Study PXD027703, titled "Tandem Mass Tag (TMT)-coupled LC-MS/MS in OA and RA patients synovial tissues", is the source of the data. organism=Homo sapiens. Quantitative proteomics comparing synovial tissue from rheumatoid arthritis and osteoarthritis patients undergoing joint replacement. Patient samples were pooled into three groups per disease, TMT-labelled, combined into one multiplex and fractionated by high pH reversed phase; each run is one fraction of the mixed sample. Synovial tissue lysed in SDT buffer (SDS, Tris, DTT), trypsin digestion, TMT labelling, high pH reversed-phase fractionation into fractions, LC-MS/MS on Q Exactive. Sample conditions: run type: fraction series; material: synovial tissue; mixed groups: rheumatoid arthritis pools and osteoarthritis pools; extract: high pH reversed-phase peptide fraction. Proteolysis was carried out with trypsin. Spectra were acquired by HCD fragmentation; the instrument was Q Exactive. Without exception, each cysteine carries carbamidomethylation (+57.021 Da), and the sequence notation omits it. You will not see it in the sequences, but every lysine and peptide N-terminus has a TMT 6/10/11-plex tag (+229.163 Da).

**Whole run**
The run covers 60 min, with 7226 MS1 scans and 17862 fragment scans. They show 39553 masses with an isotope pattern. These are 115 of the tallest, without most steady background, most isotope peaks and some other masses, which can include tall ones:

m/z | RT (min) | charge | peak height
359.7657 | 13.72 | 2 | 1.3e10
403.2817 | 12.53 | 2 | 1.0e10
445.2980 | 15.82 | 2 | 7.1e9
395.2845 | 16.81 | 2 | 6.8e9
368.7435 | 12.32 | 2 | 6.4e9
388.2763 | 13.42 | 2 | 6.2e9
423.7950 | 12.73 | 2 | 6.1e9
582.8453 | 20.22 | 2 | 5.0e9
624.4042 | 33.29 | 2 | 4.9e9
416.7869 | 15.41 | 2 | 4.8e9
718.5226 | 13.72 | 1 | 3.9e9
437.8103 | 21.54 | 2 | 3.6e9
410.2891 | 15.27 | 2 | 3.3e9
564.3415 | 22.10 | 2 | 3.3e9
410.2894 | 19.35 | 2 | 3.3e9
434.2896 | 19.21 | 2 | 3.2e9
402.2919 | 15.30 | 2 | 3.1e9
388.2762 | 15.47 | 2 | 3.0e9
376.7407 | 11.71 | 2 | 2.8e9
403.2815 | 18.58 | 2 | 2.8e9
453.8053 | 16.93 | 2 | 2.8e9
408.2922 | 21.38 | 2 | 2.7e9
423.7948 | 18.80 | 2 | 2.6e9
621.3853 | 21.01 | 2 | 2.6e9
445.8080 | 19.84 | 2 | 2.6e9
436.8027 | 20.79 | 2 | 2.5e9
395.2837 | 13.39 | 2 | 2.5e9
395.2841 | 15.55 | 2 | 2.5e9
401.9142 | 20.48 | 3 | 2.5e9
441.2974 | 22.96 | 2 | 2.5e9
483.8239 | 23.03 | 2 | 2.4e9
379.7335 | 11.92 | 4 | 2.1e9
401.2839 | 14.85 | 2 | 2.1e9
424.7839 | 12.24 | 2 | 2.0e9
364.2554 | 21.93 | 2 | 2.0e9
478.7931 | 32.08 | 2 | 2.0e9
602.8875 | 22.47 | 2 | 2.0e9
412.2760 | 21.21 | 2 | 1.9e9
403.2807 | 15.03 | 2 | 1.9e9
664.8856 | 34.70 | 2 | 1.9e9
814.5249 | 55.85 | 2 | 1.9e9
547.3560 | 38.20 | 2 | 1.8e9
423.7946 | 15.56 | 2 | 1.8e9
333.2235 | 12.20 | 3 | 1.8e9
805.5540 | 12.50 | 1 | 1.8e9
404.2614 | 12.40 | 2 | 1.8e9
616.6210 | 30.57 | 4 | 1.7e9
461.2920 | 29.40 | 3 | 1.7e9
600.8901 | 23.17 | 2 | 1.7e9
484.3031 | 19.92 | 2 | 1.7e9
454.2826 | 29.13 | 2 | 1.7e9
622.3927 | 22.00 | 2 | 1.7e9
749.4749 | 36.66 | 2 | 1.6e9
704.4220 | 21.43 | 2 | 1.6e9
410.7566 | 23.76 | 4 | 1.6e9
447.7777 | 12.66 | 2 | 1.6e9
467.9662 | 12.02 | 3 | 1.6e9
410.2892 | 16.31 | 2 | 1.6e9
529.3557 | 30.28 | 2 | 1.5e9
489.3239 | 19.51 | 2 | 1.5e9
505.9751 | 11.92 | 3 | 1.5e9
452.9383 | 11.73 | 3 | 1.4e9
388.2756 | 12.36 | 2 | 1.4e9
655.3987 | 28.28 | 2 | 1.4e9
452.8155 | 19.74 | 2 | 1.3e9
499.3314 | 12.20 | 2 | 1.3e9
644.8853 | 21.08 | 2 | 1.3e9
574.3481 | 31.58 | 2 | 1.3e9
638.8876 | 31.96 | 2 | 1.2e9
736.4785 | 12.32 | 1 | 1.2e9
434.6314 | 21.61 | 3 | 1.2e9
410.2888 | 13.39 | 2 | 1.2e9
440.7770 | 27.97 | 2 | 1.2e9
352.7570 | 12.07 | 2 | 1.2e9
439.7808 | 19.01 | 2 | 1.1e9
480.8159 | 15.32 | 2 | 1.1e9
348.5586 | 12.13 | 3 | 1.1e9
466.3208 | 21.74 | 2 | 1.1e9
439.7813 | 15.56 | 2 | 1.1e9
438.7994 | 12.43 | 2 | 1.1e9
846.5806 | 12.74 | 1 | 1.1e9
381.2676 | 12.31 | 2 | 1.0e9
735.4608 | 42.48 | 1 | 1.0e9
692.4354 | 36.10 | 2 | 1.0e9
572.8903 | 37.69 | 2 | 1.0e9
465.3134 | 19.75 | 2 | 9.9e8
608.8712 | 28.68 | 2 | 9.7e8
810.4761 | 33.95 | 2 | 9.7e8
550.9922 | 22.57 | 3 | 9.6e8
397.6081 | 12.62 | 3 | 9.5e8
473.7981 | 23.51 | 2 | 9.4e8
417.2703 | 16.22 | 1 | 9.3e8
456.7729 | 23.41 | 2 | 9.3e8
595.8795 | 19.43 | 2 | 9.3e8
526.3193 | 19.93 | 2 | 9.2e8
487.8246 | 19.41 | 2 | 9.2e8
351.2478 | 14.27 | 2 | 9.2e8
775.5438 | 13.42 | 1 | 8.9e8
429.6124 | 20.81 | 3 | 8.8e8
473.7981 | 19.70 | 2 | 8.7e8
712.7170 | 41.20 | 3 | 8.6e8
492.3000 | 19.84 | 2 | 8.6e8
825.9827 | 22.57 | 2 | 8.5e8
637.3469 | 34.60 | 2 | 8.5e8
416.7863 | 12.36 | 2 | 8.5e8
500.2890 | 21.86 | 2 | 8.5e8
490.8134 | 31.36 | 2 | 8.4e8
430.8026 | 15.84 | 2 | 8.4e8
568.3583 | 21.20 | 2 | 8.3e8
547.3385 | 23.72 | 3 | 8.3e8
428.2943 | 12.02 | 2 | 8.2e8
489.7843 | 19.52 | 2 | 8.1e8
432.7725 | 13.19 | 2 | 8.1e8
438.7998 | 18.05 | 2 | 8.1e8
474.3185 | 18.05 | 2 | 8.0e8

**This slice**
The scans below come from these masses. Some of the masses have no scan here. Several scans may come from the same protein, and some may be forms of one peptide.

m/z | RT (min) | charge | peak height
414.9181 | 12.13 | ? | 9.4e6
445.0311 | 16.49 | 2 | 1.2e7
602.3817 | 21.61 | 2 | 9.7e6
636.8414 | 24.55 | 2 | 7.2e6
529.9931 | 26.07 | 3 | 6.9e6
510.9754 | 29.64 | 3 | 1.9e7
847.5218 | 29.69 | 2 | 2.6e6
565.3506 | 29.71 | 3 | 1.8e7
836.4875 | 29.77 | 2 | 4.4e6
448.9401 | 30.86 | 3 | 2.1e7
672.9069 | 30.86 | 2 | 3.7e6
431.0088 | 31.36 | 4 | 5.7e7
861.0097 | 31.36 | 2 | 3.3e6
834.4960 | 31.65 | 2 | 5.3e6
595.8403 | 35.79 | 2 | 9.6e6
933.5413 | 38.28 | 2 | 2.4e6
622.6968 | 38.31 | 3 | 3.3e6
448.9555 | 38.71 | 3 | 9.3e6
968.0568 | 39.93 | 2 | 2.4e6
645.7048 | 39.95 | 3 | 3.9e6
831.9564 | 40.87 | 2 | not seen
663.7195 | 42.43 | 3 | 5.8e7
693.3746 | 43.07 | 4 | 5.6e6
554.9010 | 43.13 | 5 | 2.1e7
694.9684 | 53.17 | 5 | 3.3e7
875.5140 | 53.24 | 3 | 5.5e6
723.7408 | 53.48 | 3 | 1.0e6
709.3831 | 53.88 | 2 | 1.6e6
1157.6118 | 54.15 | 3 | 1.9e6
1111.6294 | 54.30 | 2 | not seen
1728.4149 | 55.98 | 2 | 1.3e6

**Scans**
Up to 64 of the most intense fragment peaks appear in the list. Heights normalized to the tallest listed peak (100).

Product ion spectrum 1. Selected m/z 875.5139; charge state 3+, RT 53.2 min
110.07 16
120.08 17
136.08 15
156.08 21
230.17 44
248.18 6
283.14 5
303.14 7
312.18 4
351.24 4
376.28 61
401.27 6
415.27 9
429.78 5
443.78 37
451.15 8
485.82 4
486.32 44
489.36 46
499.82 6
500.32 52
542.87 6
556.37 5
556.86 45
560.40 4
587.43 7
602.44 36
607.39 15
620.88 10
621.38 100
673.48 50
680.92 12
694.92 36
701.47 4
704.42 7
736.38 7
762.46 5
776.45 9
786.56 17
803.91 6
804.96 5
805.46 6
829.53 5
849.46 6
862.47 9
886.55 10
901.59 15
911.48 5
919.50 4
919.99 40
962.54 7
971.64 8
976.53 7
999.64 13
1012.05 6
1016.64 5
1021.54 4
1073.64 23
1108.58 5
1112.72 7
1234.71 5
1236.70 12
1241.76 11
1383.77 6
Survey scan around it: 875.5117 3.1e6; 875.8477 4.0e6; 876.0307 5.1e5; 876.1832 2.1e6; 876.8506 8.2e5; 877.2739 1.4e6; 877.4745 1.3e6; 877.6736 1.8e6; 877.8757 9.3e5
Peptide: KNQGILEFYGDDIALLK
Assignment confidence: 0.99
Alternative assignments: none in contention
Protein: Complement C2 (C2, P06681)
Peak identities: immonium F = 120.08 | immonium Y = 136.08 | cleaved tag = 230.17 | b2++ = 351.24 | y1 = 376.28 | b3++ = 415.27 | b4++ = 443.78 | int(YGDD) = 451.15 | y2 = 489.36 | b5++ = 500.32 | b6++ = 556.86 | b1 = 587.43 | y3 = 602.44 | b7++ = 621.38 | y4 = 673.48 | b8++ = 694.92 | b2 = 701.47 | b9++ = 776.45 | y5 = 786.56 | b10++ = 804.96 | b10++ isotope = 805.46 | b3 = 829.53 | b11++ = 862.47 | b4 = 886.55 | y6 = 901.59 | b12-NH3++ = 911.48 | b12++ = 919.99 | a5 = 971.64 | b13++ = 976.53 | b5 = 999.64 | b14++ = 1012.05 | y8 = 1073.64 | b6 = 1112.72 | y9 = 1236.70 | b7 = 1241.76 | y10 = 1383.77

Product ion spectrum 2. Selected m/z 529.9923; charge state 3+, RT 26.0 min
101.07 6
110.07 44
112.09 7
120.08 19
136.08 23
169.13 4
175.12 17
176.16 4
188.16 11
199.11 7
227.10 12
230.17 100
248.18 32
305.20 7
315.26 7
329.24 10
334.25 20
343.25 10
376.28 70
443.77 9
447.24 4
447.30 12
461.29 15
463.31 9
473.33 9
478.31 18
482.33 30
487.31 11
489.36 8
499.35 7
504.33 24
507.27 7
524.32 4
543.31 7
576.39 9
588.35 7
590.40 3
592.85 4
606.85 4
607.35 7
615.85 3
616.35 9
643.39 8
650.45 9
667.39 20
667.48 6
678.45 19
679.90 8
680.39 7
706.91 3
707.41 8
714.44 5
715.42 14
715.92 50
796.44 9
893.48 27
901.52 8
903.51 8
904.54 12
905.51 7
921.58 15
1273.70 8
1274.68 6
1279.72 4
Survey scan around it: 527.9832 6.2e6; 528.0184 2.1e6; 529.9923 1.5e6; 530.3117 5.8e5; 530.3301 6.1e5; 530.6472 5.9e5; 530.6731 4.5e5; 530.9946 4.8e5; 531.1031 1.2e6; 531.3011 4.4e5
Peptide: IRPVPEYQK
Assignment confidence: 0.99
Alternative assignments: none in contention
Protein: Alkyldihydroxyacetonephosphate synthase, peroxisomal (AGPS, O00116)
Peak identities: immonium Q = 101.07 | immonium R-NH3 = 112.09 | immonium Y = 136.08 | cleaved tag = 230.17 | a1 = 315.26 | b1 = 343.25 | y1 = 376.28 | y5++ = 447.24 | b6++ = 461.29 | b2-NH3 = 482.33 | y2-NH3 = 487.31 | b2 = 499.35 | y2 = 504.33 | parent-NH3+++ = 524.32 | b8++ = 606.85 | y3 = 667.39 | b4-NH3 = 678.45 | y4 = 796.44 | y5 = 893.48 | b6-NH3 = 904.54 | b6 = 921.58

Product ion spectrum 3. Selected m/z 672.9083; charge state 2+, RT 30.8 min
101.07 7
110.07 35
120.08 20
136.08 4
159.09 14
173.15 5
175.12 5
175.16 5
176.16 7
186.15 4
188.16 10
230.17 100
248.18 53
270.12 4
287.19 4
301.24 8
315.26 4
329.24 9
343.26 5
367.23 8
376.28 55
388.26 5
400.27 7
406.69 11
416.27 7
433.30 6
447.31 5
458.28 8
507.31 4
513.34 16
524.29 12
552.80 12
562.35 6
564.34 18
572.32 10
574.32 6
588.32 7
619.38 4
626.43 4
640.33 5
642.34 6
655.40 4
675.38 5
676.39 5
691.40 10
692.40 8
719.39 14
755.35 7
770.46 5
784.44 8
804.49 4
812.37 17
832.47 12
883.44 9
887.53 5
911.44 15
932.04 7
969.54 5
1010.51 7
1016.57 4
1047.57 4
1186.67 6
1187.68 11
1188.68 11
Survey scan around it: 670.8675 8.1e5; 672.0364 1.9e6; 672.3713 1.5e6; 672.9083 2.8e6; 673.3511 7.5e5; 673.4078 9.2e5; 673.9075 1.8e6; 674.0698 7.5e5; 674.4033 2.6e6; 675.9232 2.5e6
Peptide: VENFIHK
Assignment confidence: 0.99
Alternative assignments: none in contention
Protein: Phosphatidylinositol transfer protein alpha isoform (PITPNA, Q00169)
Peak identities: immonium H = 110.07 | immonium F = 120.08 | cleaved tag = 230.17 | a1 = 301.24 | b1 = 329.24 | y1 = 376.28 | b2 = 458.28 | y2 = 513.34 | b3 = 572.32 | y3 = 626.43 | a4 = 691.40 | b4 = 719.39 | b5 = 832.47 | y5 = 887.53 | b6 = 969.54 | y6 = 1016.57

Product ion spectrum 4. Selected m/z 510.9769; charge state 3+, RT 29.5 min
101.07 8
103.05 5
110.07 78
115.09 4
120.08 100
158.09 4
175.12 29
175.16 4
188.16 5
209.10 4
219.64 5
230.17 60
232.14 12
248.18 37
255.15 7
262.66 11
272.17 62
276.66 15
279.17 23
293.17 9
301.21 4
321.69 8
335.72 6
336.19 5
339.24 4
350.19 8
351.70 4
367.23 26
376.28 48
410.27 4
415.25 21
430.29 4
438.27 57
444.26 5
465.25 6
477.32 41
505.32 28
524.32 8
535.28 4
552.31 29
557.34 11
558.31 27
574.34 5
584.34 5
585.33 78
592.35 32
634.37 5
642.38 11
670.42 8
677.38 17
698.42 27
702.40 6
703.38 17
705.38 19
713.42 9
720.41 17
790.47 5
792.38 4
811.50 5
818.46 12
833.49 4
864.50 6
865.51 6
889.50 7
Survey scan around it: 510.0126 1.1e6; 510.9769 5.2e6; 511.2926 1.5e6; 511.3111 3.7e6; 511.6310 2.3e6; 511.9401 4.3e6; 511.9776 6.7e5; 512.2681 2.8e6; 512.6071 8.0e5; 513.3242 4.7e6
Peptide: HAFILQDTK
Assignment confidence: 0.90
Alternative assignments: none in contention
Protein: Complement C2 (C2, P06681)
Peak identities: immonium Q = 101.07 | immonium H = 110.07 | immonium F = 120.08 | b2++ = 219.64 | cleaved tag = 230.17 | b3++ = 293.17 | a1 = 339.24 | y4-H2O++ = 351.70 | b1 = 367.23 | y1 = 376.28 | a2 = 410.27 | b2 = 438.27 | y2 = 477.32 | a3 = 557.34 | y3-H2O = 574.34 | b3 = 585.33 | y3 = 592.35 | a4 = 670.42 | b4 = 698.42 | y4-H2O = 702.40 | y4-NH3 = 703.38 | y4 = 720.41 | b5 = 811.50 | y5 = 833.49

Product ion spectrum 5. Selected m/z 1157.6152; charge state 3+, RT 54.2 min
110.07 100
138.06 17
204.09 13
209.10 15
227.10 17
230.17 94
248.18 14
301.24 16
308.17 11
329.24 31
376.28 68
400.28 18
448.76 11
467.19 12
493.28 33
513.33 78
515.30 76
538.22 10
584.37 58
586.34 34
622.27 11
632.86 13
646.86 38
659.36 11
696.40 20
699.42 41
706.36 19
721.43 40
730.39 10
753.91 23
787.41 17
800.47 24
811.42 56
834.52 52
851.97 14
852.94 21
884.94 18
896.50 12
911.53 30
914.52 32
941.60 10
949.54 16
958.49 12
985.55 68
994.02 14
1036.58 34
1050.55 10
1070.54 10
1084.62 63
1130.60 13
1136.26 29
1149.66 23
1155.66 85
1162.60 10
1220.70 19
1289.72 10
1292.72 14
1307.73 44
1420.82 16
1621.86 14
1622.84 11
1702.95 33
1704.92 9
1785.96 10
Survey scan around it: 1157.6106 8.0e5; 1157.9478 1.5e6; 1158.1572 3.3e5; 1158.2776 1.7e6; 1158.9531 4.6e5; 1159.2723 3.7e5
Peptide: VADALTNAVAHVDDM[Oxidation]PNALSALSDLHAHK
Assignment confidence: 0.90
Alternative assignments: none in contention
Protein: Hemoglobin subunit alpha (HBA1, P69905) (or a close relative)
Peak identities: immonium H = 110.07 | int(AH) = 209.10 | cleaved tag = 230.17 | a1 = 301.24 | int(VAH) = 308.17 | b1 = 329.24 | y1 = 376.28 | b2 = 400.28 | int(HVDD) = 467.19 | y2 = 513.33 | b3 = 515.30 | y3 = 584.37 | b4 = 586.34 | b11++ = 646.86 | b12++ = 696.40 | b5 = 699.42 | y4 = 721.43 | b13++ = 753.91 | b6 = 800.47 | b14++ = 811.42 | y5 = 834.52 | y14++ = 851.97 | b15++ = 884.94 | b7-H2O = 896.50 | b7 = 914.52 | y6 = 949.54 | b8 = 985.55 | y7 = 1036.58 | b9 = 1084.62 | y8 = 1149.66 | b10 = 1155.66 | y9 = 1220.70 | y10-H2O = 1289.72 | b11 = 1292.72 | y10 = 1307.73 | y11 = 1420.82 | y14 = 1702.95

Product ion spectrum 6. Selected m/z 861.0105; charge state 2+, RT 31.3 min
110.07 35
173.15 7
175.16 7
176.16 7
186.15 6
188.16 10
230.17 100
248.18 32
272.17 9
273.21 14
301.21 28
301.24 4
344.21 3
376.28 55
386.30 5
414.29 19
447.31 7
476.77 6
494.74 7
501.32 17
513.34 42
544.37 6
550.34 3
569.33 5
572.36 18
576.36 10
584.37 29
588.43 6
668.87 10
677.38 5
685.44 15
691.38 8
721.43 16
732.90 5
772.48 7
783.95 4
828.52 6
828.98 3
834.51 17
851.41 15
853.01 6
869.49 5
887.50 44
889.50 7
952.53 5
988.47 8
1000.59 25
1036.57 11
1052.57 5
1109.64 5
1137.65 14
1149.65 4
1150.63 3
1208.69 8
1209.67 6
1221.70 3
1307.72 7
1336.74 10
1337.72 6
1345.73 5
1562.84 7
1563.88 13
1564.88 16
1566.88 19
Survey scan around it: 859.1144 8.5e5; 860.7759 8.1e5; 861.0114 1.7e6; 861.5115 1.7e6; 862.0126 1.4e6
Compared with scan 5, this peptide measures about 1749.82 Da lighter. Recurring here: scan 5's y1, y2, y3, y4, y5, y7, y8 and y10.
Peptide: ALSALSDLHAHK
Assignment confidence: 0.99
Alternative assignments: none in contention
Protein: Hemoglobin subunit alpha (HBA1, P69905) (or a close relative)
Peak identities: immonium H = 110.07 | cleaved tag = 230.17 | a1 = 273.21 | b1 = 301.21 | y1 = 376.28 | a2 = 386.30 | b2 = 414.29 | b3 = 501.32 | y2 = 513.34 | a4 = 544.37 | b9++ = 569.33 | b4 = 572.36 | y3 = 584.37 | b5 = 685.44 | y4 = 721.43 | b6 = 772.48 | y5 = 834.51 | b7-H2O = 869.49 | b7 = 887.50 | b8 = 1000.59 | y7 = 1036.57 | a9 = 1109.64 | b9 = 1137.65 | y8 = 1149.65 | b10 = 1208.69 | y10 = 1307.72 | b11 = 1345.73

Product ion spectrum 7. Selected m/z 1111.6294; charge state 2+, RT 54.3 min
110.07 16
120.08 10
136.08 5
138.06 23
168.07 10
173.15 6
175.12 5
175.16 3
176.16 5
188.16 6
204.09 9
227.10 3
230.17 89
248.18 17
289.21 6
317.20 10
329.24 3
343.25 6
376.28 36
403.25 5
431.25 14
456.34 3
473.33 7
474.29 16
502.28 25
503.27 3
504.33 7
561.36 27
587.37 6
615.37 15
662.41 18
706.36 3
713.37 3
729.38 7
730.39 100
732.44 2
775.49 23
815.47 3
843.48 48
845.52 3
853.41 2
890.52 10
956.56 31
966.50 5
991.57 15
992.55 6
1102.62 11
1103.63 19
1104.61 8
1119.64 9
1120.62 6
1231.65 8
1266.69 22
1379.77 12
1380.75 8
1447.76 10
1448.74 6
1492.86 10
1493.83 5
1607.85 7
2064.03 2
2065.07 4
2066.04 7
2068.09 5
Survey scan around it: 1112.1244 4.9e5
Peptide: SNALDIIFQTDLTGQK
Assignment confidence: 0.99
Alternative assignments: none in contention
Protein: Complement C1s subcomponent (C1S, P09871)
Peak identities: immonium F = 120.08 | cleaved tag = 230.17 | a1 = 289.21 | b1 = 317.20 | y1 = 376.28 | a2 = 403.25 | b2 = 431.25 | a3 = 474.29 | b3 = 502.28 | y2 = 504.33 | y3 = 561.36 | a4 = 587.37 | b4 = 615.37 | y4 = 662.41 | b5-NH3 = 713.37 | b5 = 730.39 | y5 = 775.49 | b6 = 843.48 | y6 = 890.52 | b7 = 956.56 | y7 = 991.57 | parent-H2O++ = 1102.62 | b8 = 1103.63 | y9 = 1266.69 | y10 = 1379.77 | b11 = 1447.76 | y11 = 1492.86

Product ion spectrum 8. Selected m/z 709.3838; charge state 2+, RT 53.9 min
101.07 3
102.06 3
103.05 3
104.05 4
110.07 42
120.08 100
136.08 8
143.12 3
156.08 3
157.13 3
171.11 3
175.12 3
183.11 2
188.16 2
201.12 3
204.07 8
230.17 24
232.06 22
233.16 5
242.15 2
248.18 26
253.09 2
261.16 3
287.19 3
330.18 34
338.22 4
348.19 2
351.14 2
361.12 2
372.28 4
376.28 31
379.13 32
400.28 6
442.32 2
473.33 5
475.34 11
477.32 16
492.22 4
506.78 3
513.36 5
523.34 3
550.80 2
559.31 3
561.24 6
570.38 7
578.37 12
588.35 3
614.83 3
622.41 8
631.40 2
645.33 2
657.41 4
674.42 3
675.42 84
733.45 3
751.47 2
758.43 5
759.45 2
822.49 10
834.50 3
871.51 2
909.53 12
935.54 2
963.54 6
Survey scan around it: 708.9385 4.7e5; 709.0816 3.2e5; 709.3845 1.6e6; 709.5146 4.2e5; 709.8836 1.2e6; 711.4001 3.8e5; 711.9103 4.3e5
Peptide: no confident match

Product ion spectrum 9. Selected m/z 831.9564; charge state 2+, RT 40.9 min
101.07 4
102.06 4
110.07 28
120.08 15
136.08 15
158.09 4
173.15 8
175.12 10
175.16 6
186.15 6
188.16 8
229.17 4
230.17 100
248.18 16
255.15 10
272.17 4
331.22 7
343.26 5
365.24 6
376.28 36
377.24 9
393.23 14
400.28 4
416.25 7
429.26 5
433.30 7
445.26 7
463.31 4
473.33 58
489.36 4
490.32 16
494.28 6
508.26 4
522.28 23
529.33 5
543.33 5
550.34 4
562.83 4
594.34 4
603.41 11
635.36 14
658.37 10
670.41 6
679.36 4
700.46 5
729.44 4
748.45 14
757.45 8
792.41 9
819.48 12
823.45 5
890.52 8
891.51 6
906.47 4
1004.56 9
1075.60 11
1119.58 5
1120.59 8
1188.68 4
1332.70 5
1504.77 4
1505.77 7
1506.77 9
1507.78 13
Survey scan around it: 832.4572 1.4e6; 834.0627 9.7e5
Peptide: TNVNVFSELSAPR
Assignment confidence: 0.99
Alternative assignments: none in contention
Protein: Retinoic acid-induced protein 3 (GPRC5A, Q8NFJ5)
Peak identities: immonium E = 102.06 | immonium F = 120.08 | y1-NH3 = 158.09 | y1 = 175.12 | cleaved tag = 230.17 | y2-NH3 = 255.15 | y2 = 272.17 | b1 = 331.22 | b2 = 445.26 | y5 = 543.33 | b4 = 658.37 | b5 = 757.45 | parent-NH3++ = 823.45 | y8 = 906.47 | y10 = 1119.58 | b8 = 1120.59 | y12 = 1332.70
Another precursor seems to contribute: YEILAANAIPK (2+, m/z 831.01): y1 = 376.28 | y2 = 473.33 | b2 = 522.28 | b3 = 635.36 | b4 = 748.45 | b5 = 819.48 | b6 = 890.52 | b7 = 1004.56 | b8 = 1075.60 | b9 = 1188.68

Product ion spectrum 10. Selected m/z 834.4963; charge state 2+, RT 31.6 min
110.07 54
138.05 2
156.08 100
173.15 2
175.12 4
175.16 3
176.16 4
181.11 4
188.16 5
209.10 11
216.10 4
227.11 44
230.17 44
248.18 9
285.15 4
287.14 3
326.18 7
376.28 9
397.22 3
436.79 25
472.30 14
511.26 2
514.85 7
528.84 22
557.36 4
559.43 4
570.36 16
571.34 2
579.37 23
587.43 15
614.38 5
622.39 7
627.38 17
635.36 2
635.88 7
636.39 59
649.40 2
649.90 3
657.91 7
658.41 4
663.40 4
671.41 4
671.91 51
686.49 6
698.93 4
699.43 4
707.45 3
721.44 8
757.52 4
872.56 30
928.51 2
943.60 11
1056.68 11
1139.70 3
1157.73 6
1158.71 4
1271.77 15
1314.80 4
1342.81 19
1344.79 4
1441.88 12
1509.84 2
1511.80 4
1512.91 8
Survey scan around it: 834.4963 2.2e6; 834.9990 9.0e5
Peptide: KVADALTNAVAH
Assignment confidence: 0.99
Alternative assignments: none in contention
Protein: Hemoglobin subunit alpha (HBA1, P69905) (or a close relative)
Peak identities: immonium H = 110.07 | y1 = 156.08 | y2-H2O = 209.10 | int(TN) = 216.10 | y2 = 227.11 | cleaved tag = 230.17 | int(NAV) = 285.15 | int(TNA) = 287.14 | y3 = 326.18 | y4 = 397.22 | y5 = 511.26 | b6++ = 528.84 | a1 = 559.43 | b7-H2O++ = 570.36 | b7++ = 579.37 | b1 = 587.43 | b8-H2O++ = 627.38 | b8++ = 636.39 | b9-NH3++ = 663.40 | b9++ = 671.91 | b2 = 686.49 | b10++ = 721.44 | b3 = 757.52 | b4 = 872.56 | b5 = 943.60 | b6 = 1056.68 | b7-H2O = 1139.70 | b7 = 1157.73 | b8 = 1271.77 | b9 = 1342.81 | b10 = 1441.88 | b11 = 1512.91

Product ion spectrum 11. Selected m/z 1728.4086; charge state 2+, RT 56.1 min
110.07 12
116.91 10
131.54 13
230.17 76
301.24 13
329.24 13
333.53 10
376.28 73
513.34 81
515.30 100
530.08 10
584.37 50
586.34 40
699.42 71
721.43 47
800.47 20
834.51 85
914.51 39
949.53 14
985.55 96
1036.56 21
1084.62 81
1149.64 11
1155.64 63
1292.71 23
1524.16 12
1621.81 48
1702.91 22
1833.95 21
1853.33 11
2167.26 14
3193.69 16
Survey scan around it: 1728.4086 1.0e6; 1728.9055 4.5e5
Peptide: VADALTNAVAHVDDMPNALSALSDLHAHK picked at isotope +1
Assignment confidence: 0.80
Alternative assignments: VADALTNAVAHVDDMPN[Deamidated]ALSALSDLHAHK (confidence 0.15)
The 1 Da shift has two readings: isotope or deamidation.
Protein: Hemoglobin subunit alpha (HBA1, P69905) (or a close relative)
Peak identities under the best match: immonium H = 110.07 | cleaved tag = 230.17 | a1 = 301.24 | b1 = 329.24 | y1 = 376.28 | y2 = 513.34 | b3 = 515.30 | y3 = 584.37 | b4 = 586.34 | b5 = 699.42 | y4 = 721.43 | b6 = 800.47 | y5 = 834.51 | b7 = 914.51 | y6 = 949.53 | b8 = 985.55 | y7 = 1036.56 | b9 = 1084.62 | y8 = 1149.64 | b10 = 1155.64 | b11 = 1292.71 | y15 = 1833.95

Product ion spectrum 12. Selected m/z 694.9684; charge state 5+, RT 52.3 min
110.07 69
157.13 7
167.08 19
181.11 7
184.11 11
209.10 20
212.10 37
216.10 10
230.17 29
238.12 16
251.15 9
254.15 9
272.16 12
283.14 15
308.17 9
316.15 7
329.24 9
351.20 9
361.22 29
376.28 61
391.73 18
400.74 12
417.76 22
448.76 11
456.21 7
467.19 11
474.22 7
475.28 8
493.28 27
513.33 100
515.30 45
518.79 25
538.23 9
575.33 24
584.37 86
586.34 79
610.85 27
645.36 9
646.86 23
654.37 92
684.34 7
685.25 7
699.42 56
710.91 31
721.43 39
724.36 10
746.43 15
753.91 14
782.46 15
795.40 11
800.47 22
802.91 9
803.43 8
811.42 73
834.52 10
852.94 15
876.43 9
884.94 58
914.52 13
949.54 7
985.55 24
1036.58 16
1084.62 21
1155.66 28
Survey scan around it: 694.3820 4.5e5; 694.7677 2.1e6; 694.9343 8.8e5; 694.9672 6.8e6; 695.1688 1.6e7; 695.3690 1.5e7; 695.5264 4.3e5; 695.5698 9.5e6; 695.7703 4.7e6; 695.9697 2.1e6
Same neutral mass as scan 5, in a different charge state, but 2 min earlier. Recurring here: scan 5's b15++, y1, y2, y3, y4, y5, y6 and y7.
Peptide: VADALTNAVAHVDDM[Oxidation]PNALSALSDLHAHK
Assignment confidence: 0.99
Alternative assignments: none in contention
Protein: Hemoglobin subunit alpha (HBA1, P69905) (or a close relative)
Peak identities: immonium H = 110.07 | int(AH-CO) = 181.11 | int(PN-CO) = 184.11 | int(AH) = 209.10 | int(PN) = 212.10 | int(TN) = 216.10 | cleaved tag = 230.17 | int(LH) = 251.15 | int(ALS-H2O) = 254.15 | int(ALS) = 272.16 | int(PNA) = 283.14 | int(VAH) = 308.17 | int(LSD) = 316.15 | b1 = 329.24 | y4++ = 361.22 | y1 = 376.28 | y5++ = 417.76 | int(HVDD) = 467.19 | y6++ = 475.28 | y2 = 513.33 | b3 = 515.30 | y7++ = 518.79 | y8++ = 575.33 | y3 = 584.37 | b4 = 586.34 | y9++ = 610.85 | y10-H2O++ = 645.36 | b11++ = 646.86 | y10++ = 654.37 | b5 = 699.42 | y11++ = 710.91 | y4 = 721.43 | y12++ = 746.43 | b13++ = 753.91 | b6-H2O = 782.46 | b6 = 800.47 | b14-NH3++ = 802.91 | b14++ = 811.42 | y5 = 834.52 | b15-NH3++ = 876.43 | b15++ = 884.94 | b7 = 914.52 | y6 = 949.54 | b8 = 985.55 | y7 = 1036.58 | b9 = 1084.62 | b10 = 1155.66

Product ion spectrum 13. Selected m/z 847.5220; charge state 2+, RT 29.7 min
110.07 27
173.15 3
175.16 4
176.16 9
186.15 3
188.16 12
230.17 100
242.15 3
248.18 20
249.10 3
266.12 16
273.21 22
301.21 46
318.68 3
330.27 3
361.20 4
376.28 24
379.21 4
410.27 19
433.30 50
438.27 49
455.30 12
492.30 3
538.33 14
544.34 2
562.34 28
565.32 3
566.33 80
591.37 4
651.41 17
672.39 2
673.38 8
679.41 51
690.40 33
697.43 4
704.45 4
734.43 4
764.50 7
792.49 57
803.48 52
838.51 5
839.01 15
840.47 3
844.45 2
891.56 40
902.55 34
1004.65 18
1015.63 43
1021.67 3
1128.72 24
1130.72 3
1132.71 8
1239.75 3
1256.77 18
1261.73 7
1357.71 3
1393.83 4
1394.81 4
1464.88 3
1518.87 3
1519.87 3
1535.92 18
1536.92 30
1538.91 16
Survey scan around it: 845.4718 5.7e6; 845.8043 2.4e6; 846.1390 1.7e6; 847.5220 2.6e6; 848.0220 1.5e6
Peptide: AHQILVLQEGK
Assignment confidence: 0.99
Alternative assignments: none in contention
Protein: Antigen peptide transporter 2 (TAP2, Q03519)
Peak identities: immonium H = 110.07 | cleaved tag = 230.17 | int(QI) = 242.15 | int(HQ) = 266.12 | a1 = 273.21 | b1 = 301.21 | y1 = 376.28 | int(HQI) = 379.21 | a2 = 410.27 | y2 = 433.30 | b2 = 438.27 | int(HQIL) = 492.30 | a3 = 538.33 | y3 = 562.34 | b3 = 566.33 | a4 = 651.41 | y4-H2O = 672.39 | b4 = 679.41 | y4 = 690.40 | y10++ = 697.43 | a5 = 764.50 | b5 = 792.49 | y5 = 803.48 | parent-H2O++ = 838.51 | parent-NH3++ = 839.01 | b6 = 891.56 | y6 = 902.55 | b7 = 1004.65 | y7 = 1015.63 | y8 = 1128.72 | b8 = 1132.71 | y9-NH3 = 1239.75 | y9 = 1256.77 | y10 = 1393.83

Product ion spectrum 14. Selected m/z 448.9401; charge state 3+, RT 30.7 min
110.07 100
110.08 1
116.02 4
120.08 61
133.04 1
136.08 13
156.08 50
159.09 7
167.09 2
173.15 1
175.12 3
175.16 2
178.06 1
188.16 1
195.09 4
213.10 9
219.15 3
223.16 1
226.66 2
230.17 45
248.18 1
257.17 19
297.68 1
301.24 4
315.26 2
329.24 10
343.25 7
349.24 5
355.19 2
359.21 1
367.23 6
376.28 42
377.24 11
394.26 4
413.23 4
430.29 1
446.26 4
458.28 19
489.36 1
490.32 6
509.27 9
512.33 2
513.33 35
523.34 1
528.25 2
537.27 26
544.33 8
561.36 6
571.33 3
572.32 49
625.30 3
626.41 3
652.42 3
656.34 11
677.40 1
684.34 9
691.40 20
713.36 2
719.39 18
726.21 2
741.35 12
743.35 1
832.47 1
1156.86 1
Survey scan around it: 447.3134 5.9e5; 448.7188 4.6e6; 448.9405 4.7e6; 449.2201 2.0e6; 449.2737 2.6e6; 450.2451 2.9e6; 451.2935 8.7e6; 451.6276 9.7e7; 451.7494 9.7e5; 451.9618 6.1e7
The same neutral mass as scan 3, in a different charge state and at about the same time. Recurring here: that scan's b1, b2, b3, b4, y1, y2 and y3.
Peptide: VENFIHK
Assignment confidence: 0.98
Alternative assignments: none in contention
Protein: Phosphatidylinositol transfer protein alpha isoform (PITPNA, Q00169)
Peak identities: immonium H = 110.07 | immonium F = 120.08 | cleaved tag = 230.17 | y2++ = 257.17 | a1 = 301.24 | b1 = 329.24 | y1 = 376.28 | a2 = 430.29 | b2 = 458.28 | y2 = 513.33 | a3 = 544.33 | b3 = 572.32 | y3 = 626.41 | a4 = 691.40 | b4 = 719.39

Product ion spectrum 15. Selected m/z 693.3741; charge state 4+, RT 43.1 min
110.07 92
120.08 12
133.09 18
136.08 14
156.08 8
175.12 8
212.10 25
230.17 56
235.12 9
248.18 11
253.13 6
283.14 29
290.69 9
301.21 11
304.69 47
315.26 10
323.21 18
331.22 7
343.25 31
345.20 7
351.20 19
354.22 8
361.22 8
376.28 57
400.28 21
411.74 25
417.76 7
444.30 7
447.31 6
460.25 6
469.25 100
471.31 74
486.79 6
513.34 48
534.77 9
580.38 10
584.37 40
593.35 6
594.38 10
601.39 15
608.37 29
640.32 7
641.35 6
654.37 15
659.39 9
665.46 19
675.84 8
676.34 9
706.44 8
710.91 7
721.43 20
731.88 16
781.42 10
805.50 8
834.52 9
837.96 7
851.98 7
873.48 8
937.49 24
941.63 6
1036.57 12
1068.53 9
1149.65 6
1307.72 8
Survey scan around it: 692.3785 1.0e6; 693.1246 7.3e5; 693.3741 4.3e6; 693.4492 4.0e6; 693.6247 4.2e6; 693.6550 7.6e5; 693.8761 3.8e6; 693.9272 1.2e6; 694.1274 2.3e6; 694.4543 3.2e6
Relative to scan 6, this peptide measures about 1049.46 Da heavier. The peaks in common include scan 6's y1, y2, y3, y4, y5, y7, y8 and y10.
Peptide: AVAHVDDMPNALSALSDLHAHK
Assignment confidence: 0.99
Alternative assignments: none in contention
Protein: Hemoglobin subunit alpha (HBA1, P69905) (or a close relative)
Peak identities: immonium H = 110.07 | int(PN) = 212.10 | cleaved tag = 230.17 | int(PNA) = 283.14 | b1 = 301.21 | b4++ = 304.69 | b5++ = 354.22 | y4++ = 361.22 | y1 = 376.28 | b2 = 400.28 | b6++ = 411.74 | y5++ = 417.76 | b7-H2O++ = 460.25 | b7++ = 469.25 | b3 = 471.31 | y2 = 513.34 | b8++ = 534.77 | a4 = 580.38 | y3 = 584.37 | b4 = 608.37 | b10++ = 640.32 | y10++ = 654.37 | b11++ = 675.84 | b11++ isotope = 676.34 | y11++ = 710.91 | y4 = 721.43 | y5 = 834.52 | y14++ = 851.98 | b7 = 937.49 | y7 = 1036.57 | b8 = 1068.53 | y8 = 1149.65 | y10 = 1307.72

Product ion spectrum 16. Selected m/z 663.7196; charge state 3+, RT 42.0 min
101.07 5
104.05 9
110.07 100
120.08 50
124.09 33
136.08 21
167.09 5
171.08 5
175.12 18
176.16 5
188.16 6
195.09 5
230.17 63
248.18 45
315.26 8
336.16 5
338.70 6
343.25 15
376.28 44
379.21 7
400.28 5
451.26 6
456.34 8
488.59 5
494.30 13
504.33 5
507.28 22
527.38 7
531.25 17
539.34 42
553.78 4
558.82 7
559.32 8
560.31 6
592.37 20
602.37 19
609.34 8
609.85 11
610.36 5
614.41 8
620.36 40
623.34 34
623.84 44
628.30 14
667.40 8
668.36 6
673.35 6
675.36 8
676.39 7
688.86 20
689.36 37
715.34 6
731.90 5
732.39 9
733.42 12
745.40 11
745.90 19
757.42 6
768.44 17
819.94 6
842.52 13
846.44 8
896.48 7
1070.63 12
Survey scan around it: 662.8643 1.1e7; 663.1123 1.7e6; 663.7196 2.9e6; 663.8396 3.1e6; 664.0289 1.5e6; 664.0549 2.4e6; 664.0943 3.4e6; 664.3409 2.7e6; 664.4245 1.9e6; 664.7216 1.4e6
Peptide: unknown

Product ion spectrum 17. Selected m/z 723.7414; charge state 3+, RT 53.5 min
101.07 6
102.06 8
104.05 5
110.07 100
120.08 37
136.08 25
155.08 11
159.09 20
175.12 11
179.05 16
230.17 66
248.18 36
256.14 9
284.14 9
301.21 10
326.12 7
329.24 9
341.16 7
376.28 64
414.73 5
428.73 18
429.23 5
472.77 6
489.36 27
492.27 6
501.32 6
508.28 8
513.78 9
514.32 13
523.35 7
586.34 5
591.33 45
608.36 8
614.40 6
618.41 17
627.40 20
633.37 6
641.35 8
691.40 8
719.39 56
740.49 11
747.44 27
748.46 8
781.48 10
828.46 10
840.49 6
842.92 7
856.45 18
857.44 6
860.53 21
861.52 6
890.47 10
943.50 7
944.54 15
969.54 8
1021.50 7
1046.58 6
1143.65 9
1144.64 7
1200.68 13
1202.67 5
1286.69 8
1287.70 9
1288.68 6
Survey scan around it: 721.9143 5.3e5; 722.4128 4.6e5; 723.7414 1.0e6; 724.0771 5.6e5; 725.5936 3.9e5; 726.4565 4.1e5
Peptide: VFDQHLGPWLEELK
Assignment confidence: 0.99
Alternative assignments: none in contention
Protein: 3 beta-hydroxysteroid dehydrogenase type 7 (HSD3B7, Q9H2F3)
Peak identities: immonium Q = 101.07 | immonium E = 102.06 | immonium H = 110.07 | immonium F = 120.08 | int(GP) = 155.08 | immonium W = 159.09 | cleaved tag = 230.17 | int(PW-CO) = 256.14 | int(PW) = 284.14 | b1 = 329.24 | int(GPW) = 341.16 | y1 = 376.28 | b5++ = 428.73 | y2 = 489.36 | b7++ = 513.78 | b3 = 591.33 | y3 = 618.41 | a4 = 691.40 | b4 = 719.39 | y4 = 747.44 | a5 = 828.46 | b5 = 856.45 | y5 = 860.53 | b6 = 969.54 | y7 = 1143.65 | y8 = 1200.68

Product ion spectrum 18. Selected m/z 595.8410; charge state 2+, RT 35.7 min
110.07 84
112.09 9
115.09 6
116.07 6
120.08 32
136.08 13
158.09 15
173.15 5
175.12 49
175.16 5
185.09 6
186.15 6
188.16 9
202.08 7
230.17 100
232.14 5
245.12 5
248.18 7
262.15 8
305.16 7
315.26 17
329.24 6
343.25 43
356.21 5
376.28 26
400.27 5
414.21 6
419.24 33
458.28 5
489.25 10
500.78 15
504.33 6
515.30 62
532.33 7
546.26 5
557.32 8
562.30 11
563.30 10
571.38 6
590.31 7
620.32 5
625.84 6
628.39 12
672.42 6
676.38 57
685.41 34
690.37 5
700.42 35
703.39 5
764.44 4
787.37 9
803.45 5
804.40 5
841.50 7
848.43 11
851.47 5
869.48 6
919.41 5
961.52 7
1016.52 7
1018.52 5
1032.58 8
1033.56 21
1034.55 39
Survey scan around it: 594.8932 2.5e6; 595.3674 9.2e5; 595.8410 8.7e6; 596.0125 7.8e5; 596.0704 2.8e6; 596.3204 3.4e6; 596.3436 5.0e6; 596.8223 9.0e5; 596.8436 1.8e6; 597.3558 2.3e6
Peptide: LGDLGPSFR
Assignment confidence: 0.99
Alternative assignments: none in contention
Protein: Perilipin-4 (PLIN4, Q96Q06)
Peak identities: immonium R-NH3 = 112.09 | immonium F = 120.08 | y1-NH3 = 158.09 | y1 = 175.12 | cleaved tag = 230.17 | y4-NH3++ = 245.12 | y2-NH3 = 305.16 | a1 = 315.26 | b1 = 343.25 | b2 = 400.27 | y4-NH3 = 489.25 | b3 = 515.30 | y5-NH3 = 546.26 | y5 = 563.30 | b4 = 628.39 | y6 = 676.38 | b5 = 685.41 | y8 = 848.43

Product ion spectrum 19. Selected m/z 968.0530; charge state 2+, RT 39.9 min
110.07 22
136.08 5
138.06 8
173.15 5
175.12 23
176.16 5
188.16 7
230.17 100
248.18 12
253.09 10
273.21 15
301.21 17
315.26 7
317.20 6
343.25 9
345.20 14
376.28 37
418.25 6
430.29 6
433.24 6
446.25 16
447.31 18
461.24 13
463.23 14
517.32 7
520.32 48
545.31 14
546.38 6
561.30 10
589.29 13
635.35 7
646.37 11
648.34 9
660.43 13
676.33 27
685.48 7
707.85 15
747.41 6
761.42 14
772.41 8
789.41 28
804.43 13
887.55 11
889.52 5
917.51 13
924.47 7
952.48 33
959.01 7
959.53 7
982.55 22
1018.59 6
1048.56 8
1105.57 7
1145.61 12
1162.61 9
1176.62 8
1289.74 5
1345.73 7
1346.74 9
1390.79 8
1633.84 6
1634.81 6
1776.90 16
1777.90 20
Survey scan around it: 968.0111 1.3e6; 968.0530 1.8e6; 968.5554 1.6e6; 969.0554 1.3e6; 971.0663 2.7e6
Peptide: DTVTTGLMGAVNVAK
Assignment confidence: 0.99
Alternative assignments: none in contention
Protein: Perilipin-4 (PLIN4, Q96Q06)
Peak identities: cleaved tag = 230.17 | a1 = 317.20 | b1 = 345.20 | y1 = 376.28 | a2 = 418.25 | y2-NH3 = 430.29 | b2 = 446.25 | y2 = 447.31 | a3 = 517.32 | b3 = 545.31 | y3 = 546.38 | b4 = 646.37 | y4 = 660.43 | b5 = 747.41 | b6 = 804.43 | y7 = 887.55 | a7 = 889.52 | b7 = 917.51 | parent-NH3++ = 959.53 | y8 = 1018.59 | b8 = 1048.56 | b9 = 1105.57 | b10 = 1176.62 | y11 = 1289.74 | y12 = 1390.79

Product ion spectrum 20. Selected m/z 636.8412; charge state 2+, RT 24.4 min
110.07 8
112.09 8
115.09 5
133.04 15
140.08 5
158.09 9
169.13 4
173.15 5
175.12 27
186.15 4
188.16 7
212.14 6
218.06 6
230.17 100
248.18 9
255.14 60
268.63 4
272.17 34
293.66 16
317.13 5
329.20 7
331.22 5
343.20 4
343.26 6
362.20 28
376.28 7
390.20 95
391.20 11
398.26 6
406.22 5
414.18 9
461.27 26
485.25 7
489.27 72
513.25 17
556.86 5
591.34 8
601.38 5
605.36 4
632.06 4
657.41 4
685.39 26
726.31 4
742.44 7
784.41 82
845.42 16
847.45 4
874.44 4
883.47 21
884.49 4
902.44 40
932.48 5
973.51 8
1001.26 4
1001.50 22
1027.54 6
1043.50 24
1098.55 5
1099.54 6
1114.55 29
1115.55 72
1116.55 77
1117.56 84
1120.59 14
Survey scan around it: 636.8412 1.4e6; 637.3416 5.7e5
Peptide: CVPVCGVPR
Assignment confidence: 0.99
Alternative assignments: none in contention
Protein: Complement C1s subcomponent (C1S, P09871)
Peak identities: immonium R-NH3 = 112.09 | immonium C(cam) = 133.04 | y1-NH3 = 158.09 | y1 = 175.12 | int(CG) = 218.06 | cleaved tag = 230.17 | y2-NH3 = 255.14 | y2 = 272.17 | int(VCG) = 317.13 | a1 = 362.20 | b1 = 390.20 | int(PVCG) = 414.18 | a2 = 461.27 | b2 = 489.27 | int(PVCGV) = 513.25 | b4 = 685.39 | y7 = 784.41 | b5 = 845.42 | y8 = 883.47 | b6 = 902.44 | a7 = 973.51 | b7 = 1001.50 | b8 = 1098.55

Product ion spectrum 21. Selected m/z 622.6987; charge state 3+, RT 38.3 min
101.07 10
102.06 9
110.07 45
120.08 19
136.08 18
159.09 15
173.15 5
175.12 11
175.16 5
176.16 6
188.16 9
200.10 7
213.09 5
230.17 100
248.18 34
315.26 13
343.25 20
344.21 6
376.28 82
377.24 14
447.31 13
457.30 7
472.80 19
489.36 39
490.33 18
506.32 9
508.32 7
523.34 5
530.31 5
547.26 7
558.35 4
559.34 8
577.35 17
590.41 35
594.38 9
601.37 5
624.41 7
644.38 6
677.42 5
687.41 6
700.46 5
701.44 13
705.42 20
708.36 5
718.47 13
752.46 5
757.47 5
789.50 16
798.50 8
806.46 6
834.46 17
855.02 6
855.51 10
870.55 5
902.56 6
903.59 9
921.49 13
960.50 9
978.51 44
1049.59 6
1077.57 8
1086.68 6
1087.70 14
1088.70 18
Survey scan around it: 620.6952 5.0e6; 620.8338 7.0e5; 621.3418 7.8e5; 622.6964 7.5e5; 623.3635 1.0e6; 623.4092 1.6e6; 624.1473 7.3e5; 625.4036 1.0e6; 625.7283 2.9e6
Peptide: FLSQESGVAQTLK
Assignment confidence: 0.99
Alternative assignments: none in contention
Protein: Rho GTPase-activating protein 18 (ARHGAP18, Q8N392)
Peak identities: immonium Q = 101.07 | immonium E = 102.06 | immonium F = 120.08 | int(AQ) = 200.10 | cleaved tag = 230.17 | y1 = 376.28 | b1 = 377.24 | y2 = 489.36 | b2 = 490.33 | b3-H2O = 559.34 | b3 = 577.35 | y3 = 590.41 | a4 = 677.42 | b4-H2O = 687.41 | y4-NH3 = 701.44 | b4 = 705.42 | y4 = 718.47 | y5 = 789.50 | a5 = 806.46 | b5 = 834.46 | y6-H2O = 870.55 | b6 = 921.49 | b7-H2O = 960.50 | b7 = 978.51 | a8 = 1049.59 | b8 = 1077.57

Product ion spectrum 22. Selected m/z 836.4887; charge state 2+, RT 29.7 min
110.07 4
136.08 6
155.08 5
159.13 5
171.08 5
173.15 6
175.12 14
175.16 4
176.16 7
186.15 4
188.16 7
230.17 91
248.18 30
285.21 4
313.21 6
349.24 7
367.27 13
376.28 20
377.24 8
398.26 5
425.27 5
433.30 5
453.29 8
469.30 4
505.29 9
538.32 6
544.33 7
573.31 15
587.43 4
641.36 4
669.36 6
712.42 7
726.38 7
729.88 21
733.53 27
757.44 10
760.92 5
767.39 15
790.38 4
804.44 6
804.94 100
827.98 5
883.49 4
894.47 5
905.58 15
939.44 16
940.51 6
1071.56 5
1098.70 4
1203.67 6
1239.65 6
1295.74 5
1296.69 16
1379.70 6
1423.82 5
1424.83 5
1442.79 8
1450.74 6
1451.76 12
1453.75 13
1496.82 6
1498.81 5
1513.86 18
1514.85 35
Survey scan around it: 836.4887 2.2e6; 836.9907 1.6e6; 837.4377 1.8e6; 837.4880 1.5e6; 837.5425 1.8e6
Peptide: FQFDGDKK
Assignment confidence: 0.98
Alternative assignments: none in contention
Protein: 6-phosphogluconate dehydrogenase, decarboxylating (PGD, P52209)
Peak identities: cleaved tag = 230.17 | a1 = 349.24 | y1 = 376.28 | b1 = 377.24 | y4++ = 453.29 | b2 = 505.29 | y2 = 733.53 | b4 = 767.39 | parent-NH3++ = 827.98 | y4 = 905.58 | b6 = 939.44 | y7 = 1295.74 | b7 = 1296.69

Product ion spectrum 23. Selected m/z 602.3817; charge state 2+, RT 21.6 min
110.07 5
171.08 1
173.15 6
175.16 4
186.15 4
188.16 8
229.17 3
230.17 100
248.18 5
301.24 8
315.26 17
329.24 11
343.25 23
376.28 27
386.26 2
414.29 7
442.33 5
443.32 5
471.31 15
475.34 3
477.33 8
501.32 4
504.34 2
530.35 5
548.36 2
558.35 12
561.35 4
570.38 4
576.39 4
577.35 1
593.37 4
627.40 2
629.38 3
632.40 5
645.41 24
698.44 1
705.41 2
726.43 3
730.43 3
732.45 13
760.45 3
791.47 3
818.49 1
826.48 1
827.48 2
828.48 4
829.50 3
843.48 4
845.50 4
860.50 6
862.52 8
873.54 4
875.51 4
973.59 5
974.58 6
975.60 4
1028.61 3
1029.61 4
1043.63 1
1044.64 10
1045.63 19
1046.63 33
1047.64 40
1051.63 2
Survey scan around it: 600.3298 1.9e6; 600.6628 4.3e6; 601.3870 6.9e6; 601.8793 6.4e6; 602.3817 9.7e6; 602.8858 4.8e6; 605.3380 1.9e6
Peptide: LQSPATK picked at isotope +1
Assignment confidence: 0.99
Alternative assignments: none in contention
Protein: Periplakin (PPL, O60437)
Peak identities: cleaved tag = 230.17 | a1 = 315.26 | b1 = 343.25 | y1 = 376.28 | a2 = 443.32 | b2 = 471.31 | y2 = 477.33 | a3 = 530.35 | y3 = 548.36 | b3 = 558.35 | parent-NH3++ = 593.37 | y4-H2O = 627.40 | y4 = 645.41 | b5 = 726.43 | y5 = 732.45 | b6 = 827.48 | b6 isotope = 828.48 | y6-NH3 = 843.48 | y6 = 860.50

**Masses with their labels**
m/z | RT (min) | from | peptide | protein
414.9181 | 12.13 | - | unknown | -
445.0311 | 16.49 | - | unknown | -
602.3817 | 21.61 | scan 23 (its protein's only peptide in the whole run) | LQSPATK picked at isotope +1 | PPL (rests on one peptide)
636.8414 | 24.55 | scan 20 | CVPVCGVPR | C1S
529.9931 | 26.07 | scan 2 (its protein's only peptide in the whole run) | IRPVPEYQK | AGPS (rests on one peptide)
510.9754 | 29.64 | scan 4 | HAFILQDTK | C2
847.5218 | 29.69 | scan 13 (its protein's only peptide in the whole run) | AHQILVLQEGK | TAP2 (rests on one peptide)
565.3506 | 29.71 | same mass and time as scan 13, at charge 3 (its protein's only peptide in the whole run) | AHQILVLQEGK | TAP2 (rests on one peptide)
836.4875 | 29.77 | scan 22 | FQFDGDKK | PGD
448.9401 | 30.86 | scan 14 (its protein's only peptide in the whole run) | VENFIHK | PITPNA (rests on one peptide)
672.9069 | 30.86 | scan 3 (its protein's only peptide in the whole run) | VENFIHK | PITPNA (rests on one peptide)
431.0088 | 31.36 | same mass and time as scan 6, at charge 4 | ALSALSDLHAHK | HBA1 (or a close relative)
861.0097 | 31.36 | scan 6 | ALSALSDLHAHK | HBA1 (or a close relative)
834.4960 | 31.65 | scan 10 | KVADALTNAVAH | HBA1 (or a close relative)
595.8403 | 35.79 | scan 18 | LGDLGPSFR | PLIN4
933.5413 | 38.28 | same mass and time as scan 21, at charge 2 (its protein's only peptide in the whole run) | FLSQESGVAQTLK | ARHGAP18 (rests on one peptide)
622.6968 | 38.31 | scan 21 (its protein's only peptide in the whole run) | FLSQESGVAQTLK | ARHGAP18 (rests on one peptide)
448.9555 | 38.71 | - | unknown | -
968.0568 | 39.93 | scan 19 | DTVTTGLMGAVNVAK | PLIN4
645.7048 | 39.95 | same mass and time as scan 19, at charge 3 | DTVTTGLMGAVNVAK | PLIN4
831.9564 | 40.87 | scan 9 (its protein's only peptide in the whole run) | TNVNVFSELSAPR | GPRC5A (rests on one peptide)
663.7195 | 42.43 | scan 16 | unknown | -
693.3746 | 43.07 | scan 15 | AVAHVDDMPNALSALSDLHAHK | HBA1 (or a close relative)
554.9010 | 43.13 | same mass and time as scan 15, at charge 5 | AVAHVDDMPNALSALSDLHAHK | HBA1 (or a close relative)
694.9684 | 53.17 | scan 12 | VADALTNAVAHVDDM[Oxidation]PNALSALSDLHAHK | HBA1 (or a close relative)
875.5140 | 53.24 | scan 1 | KNQGILEFYGDDIALLK | C2
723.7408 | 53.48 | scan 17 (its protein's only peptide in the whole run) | VFDQHLGPWLEELK | HSD3B7 (rests on one peptide)
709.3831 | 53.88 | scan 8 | unknown | -
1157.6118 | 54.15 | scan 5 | VADALTNAVAHVDDM[Oxidation]PNALSALSDLHAHK | HBA1 (or a close relative)
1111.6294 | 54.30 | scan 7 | SNALDIIFQTDLTGQK | C1S
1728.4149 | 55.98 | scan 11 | VADALTNAVAHVDDMPNALSALSDLHAHK picked at isotope +1 (uncertain) | HBA1 (or a close relative)

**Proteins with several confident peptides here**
- Scans 1 and 4: 2 peptides of Complement C2 (C2, P06681). These scans cover residues 435-443 and 550-566 of its 752 residues.
- Scans 5, 6, 10, 11, 12 and 15: 4 peptides of Hemoglobin subunit alpha (HBA1, P69905). These scans cover residues 62-91 of its 142 residues.
- Scans 7 and 20: 2 peptides of Complement C1s subcomponent (C1S, P09871). These scans cover residues 265-280 and 421-429 of its 688 residues.
- Scans 18 and 19: 2 peptides of Perilipin-4 (PLIN4, Q96Q06). These scans cover residues 698-712 and 1195-1203 of its 1371 residues.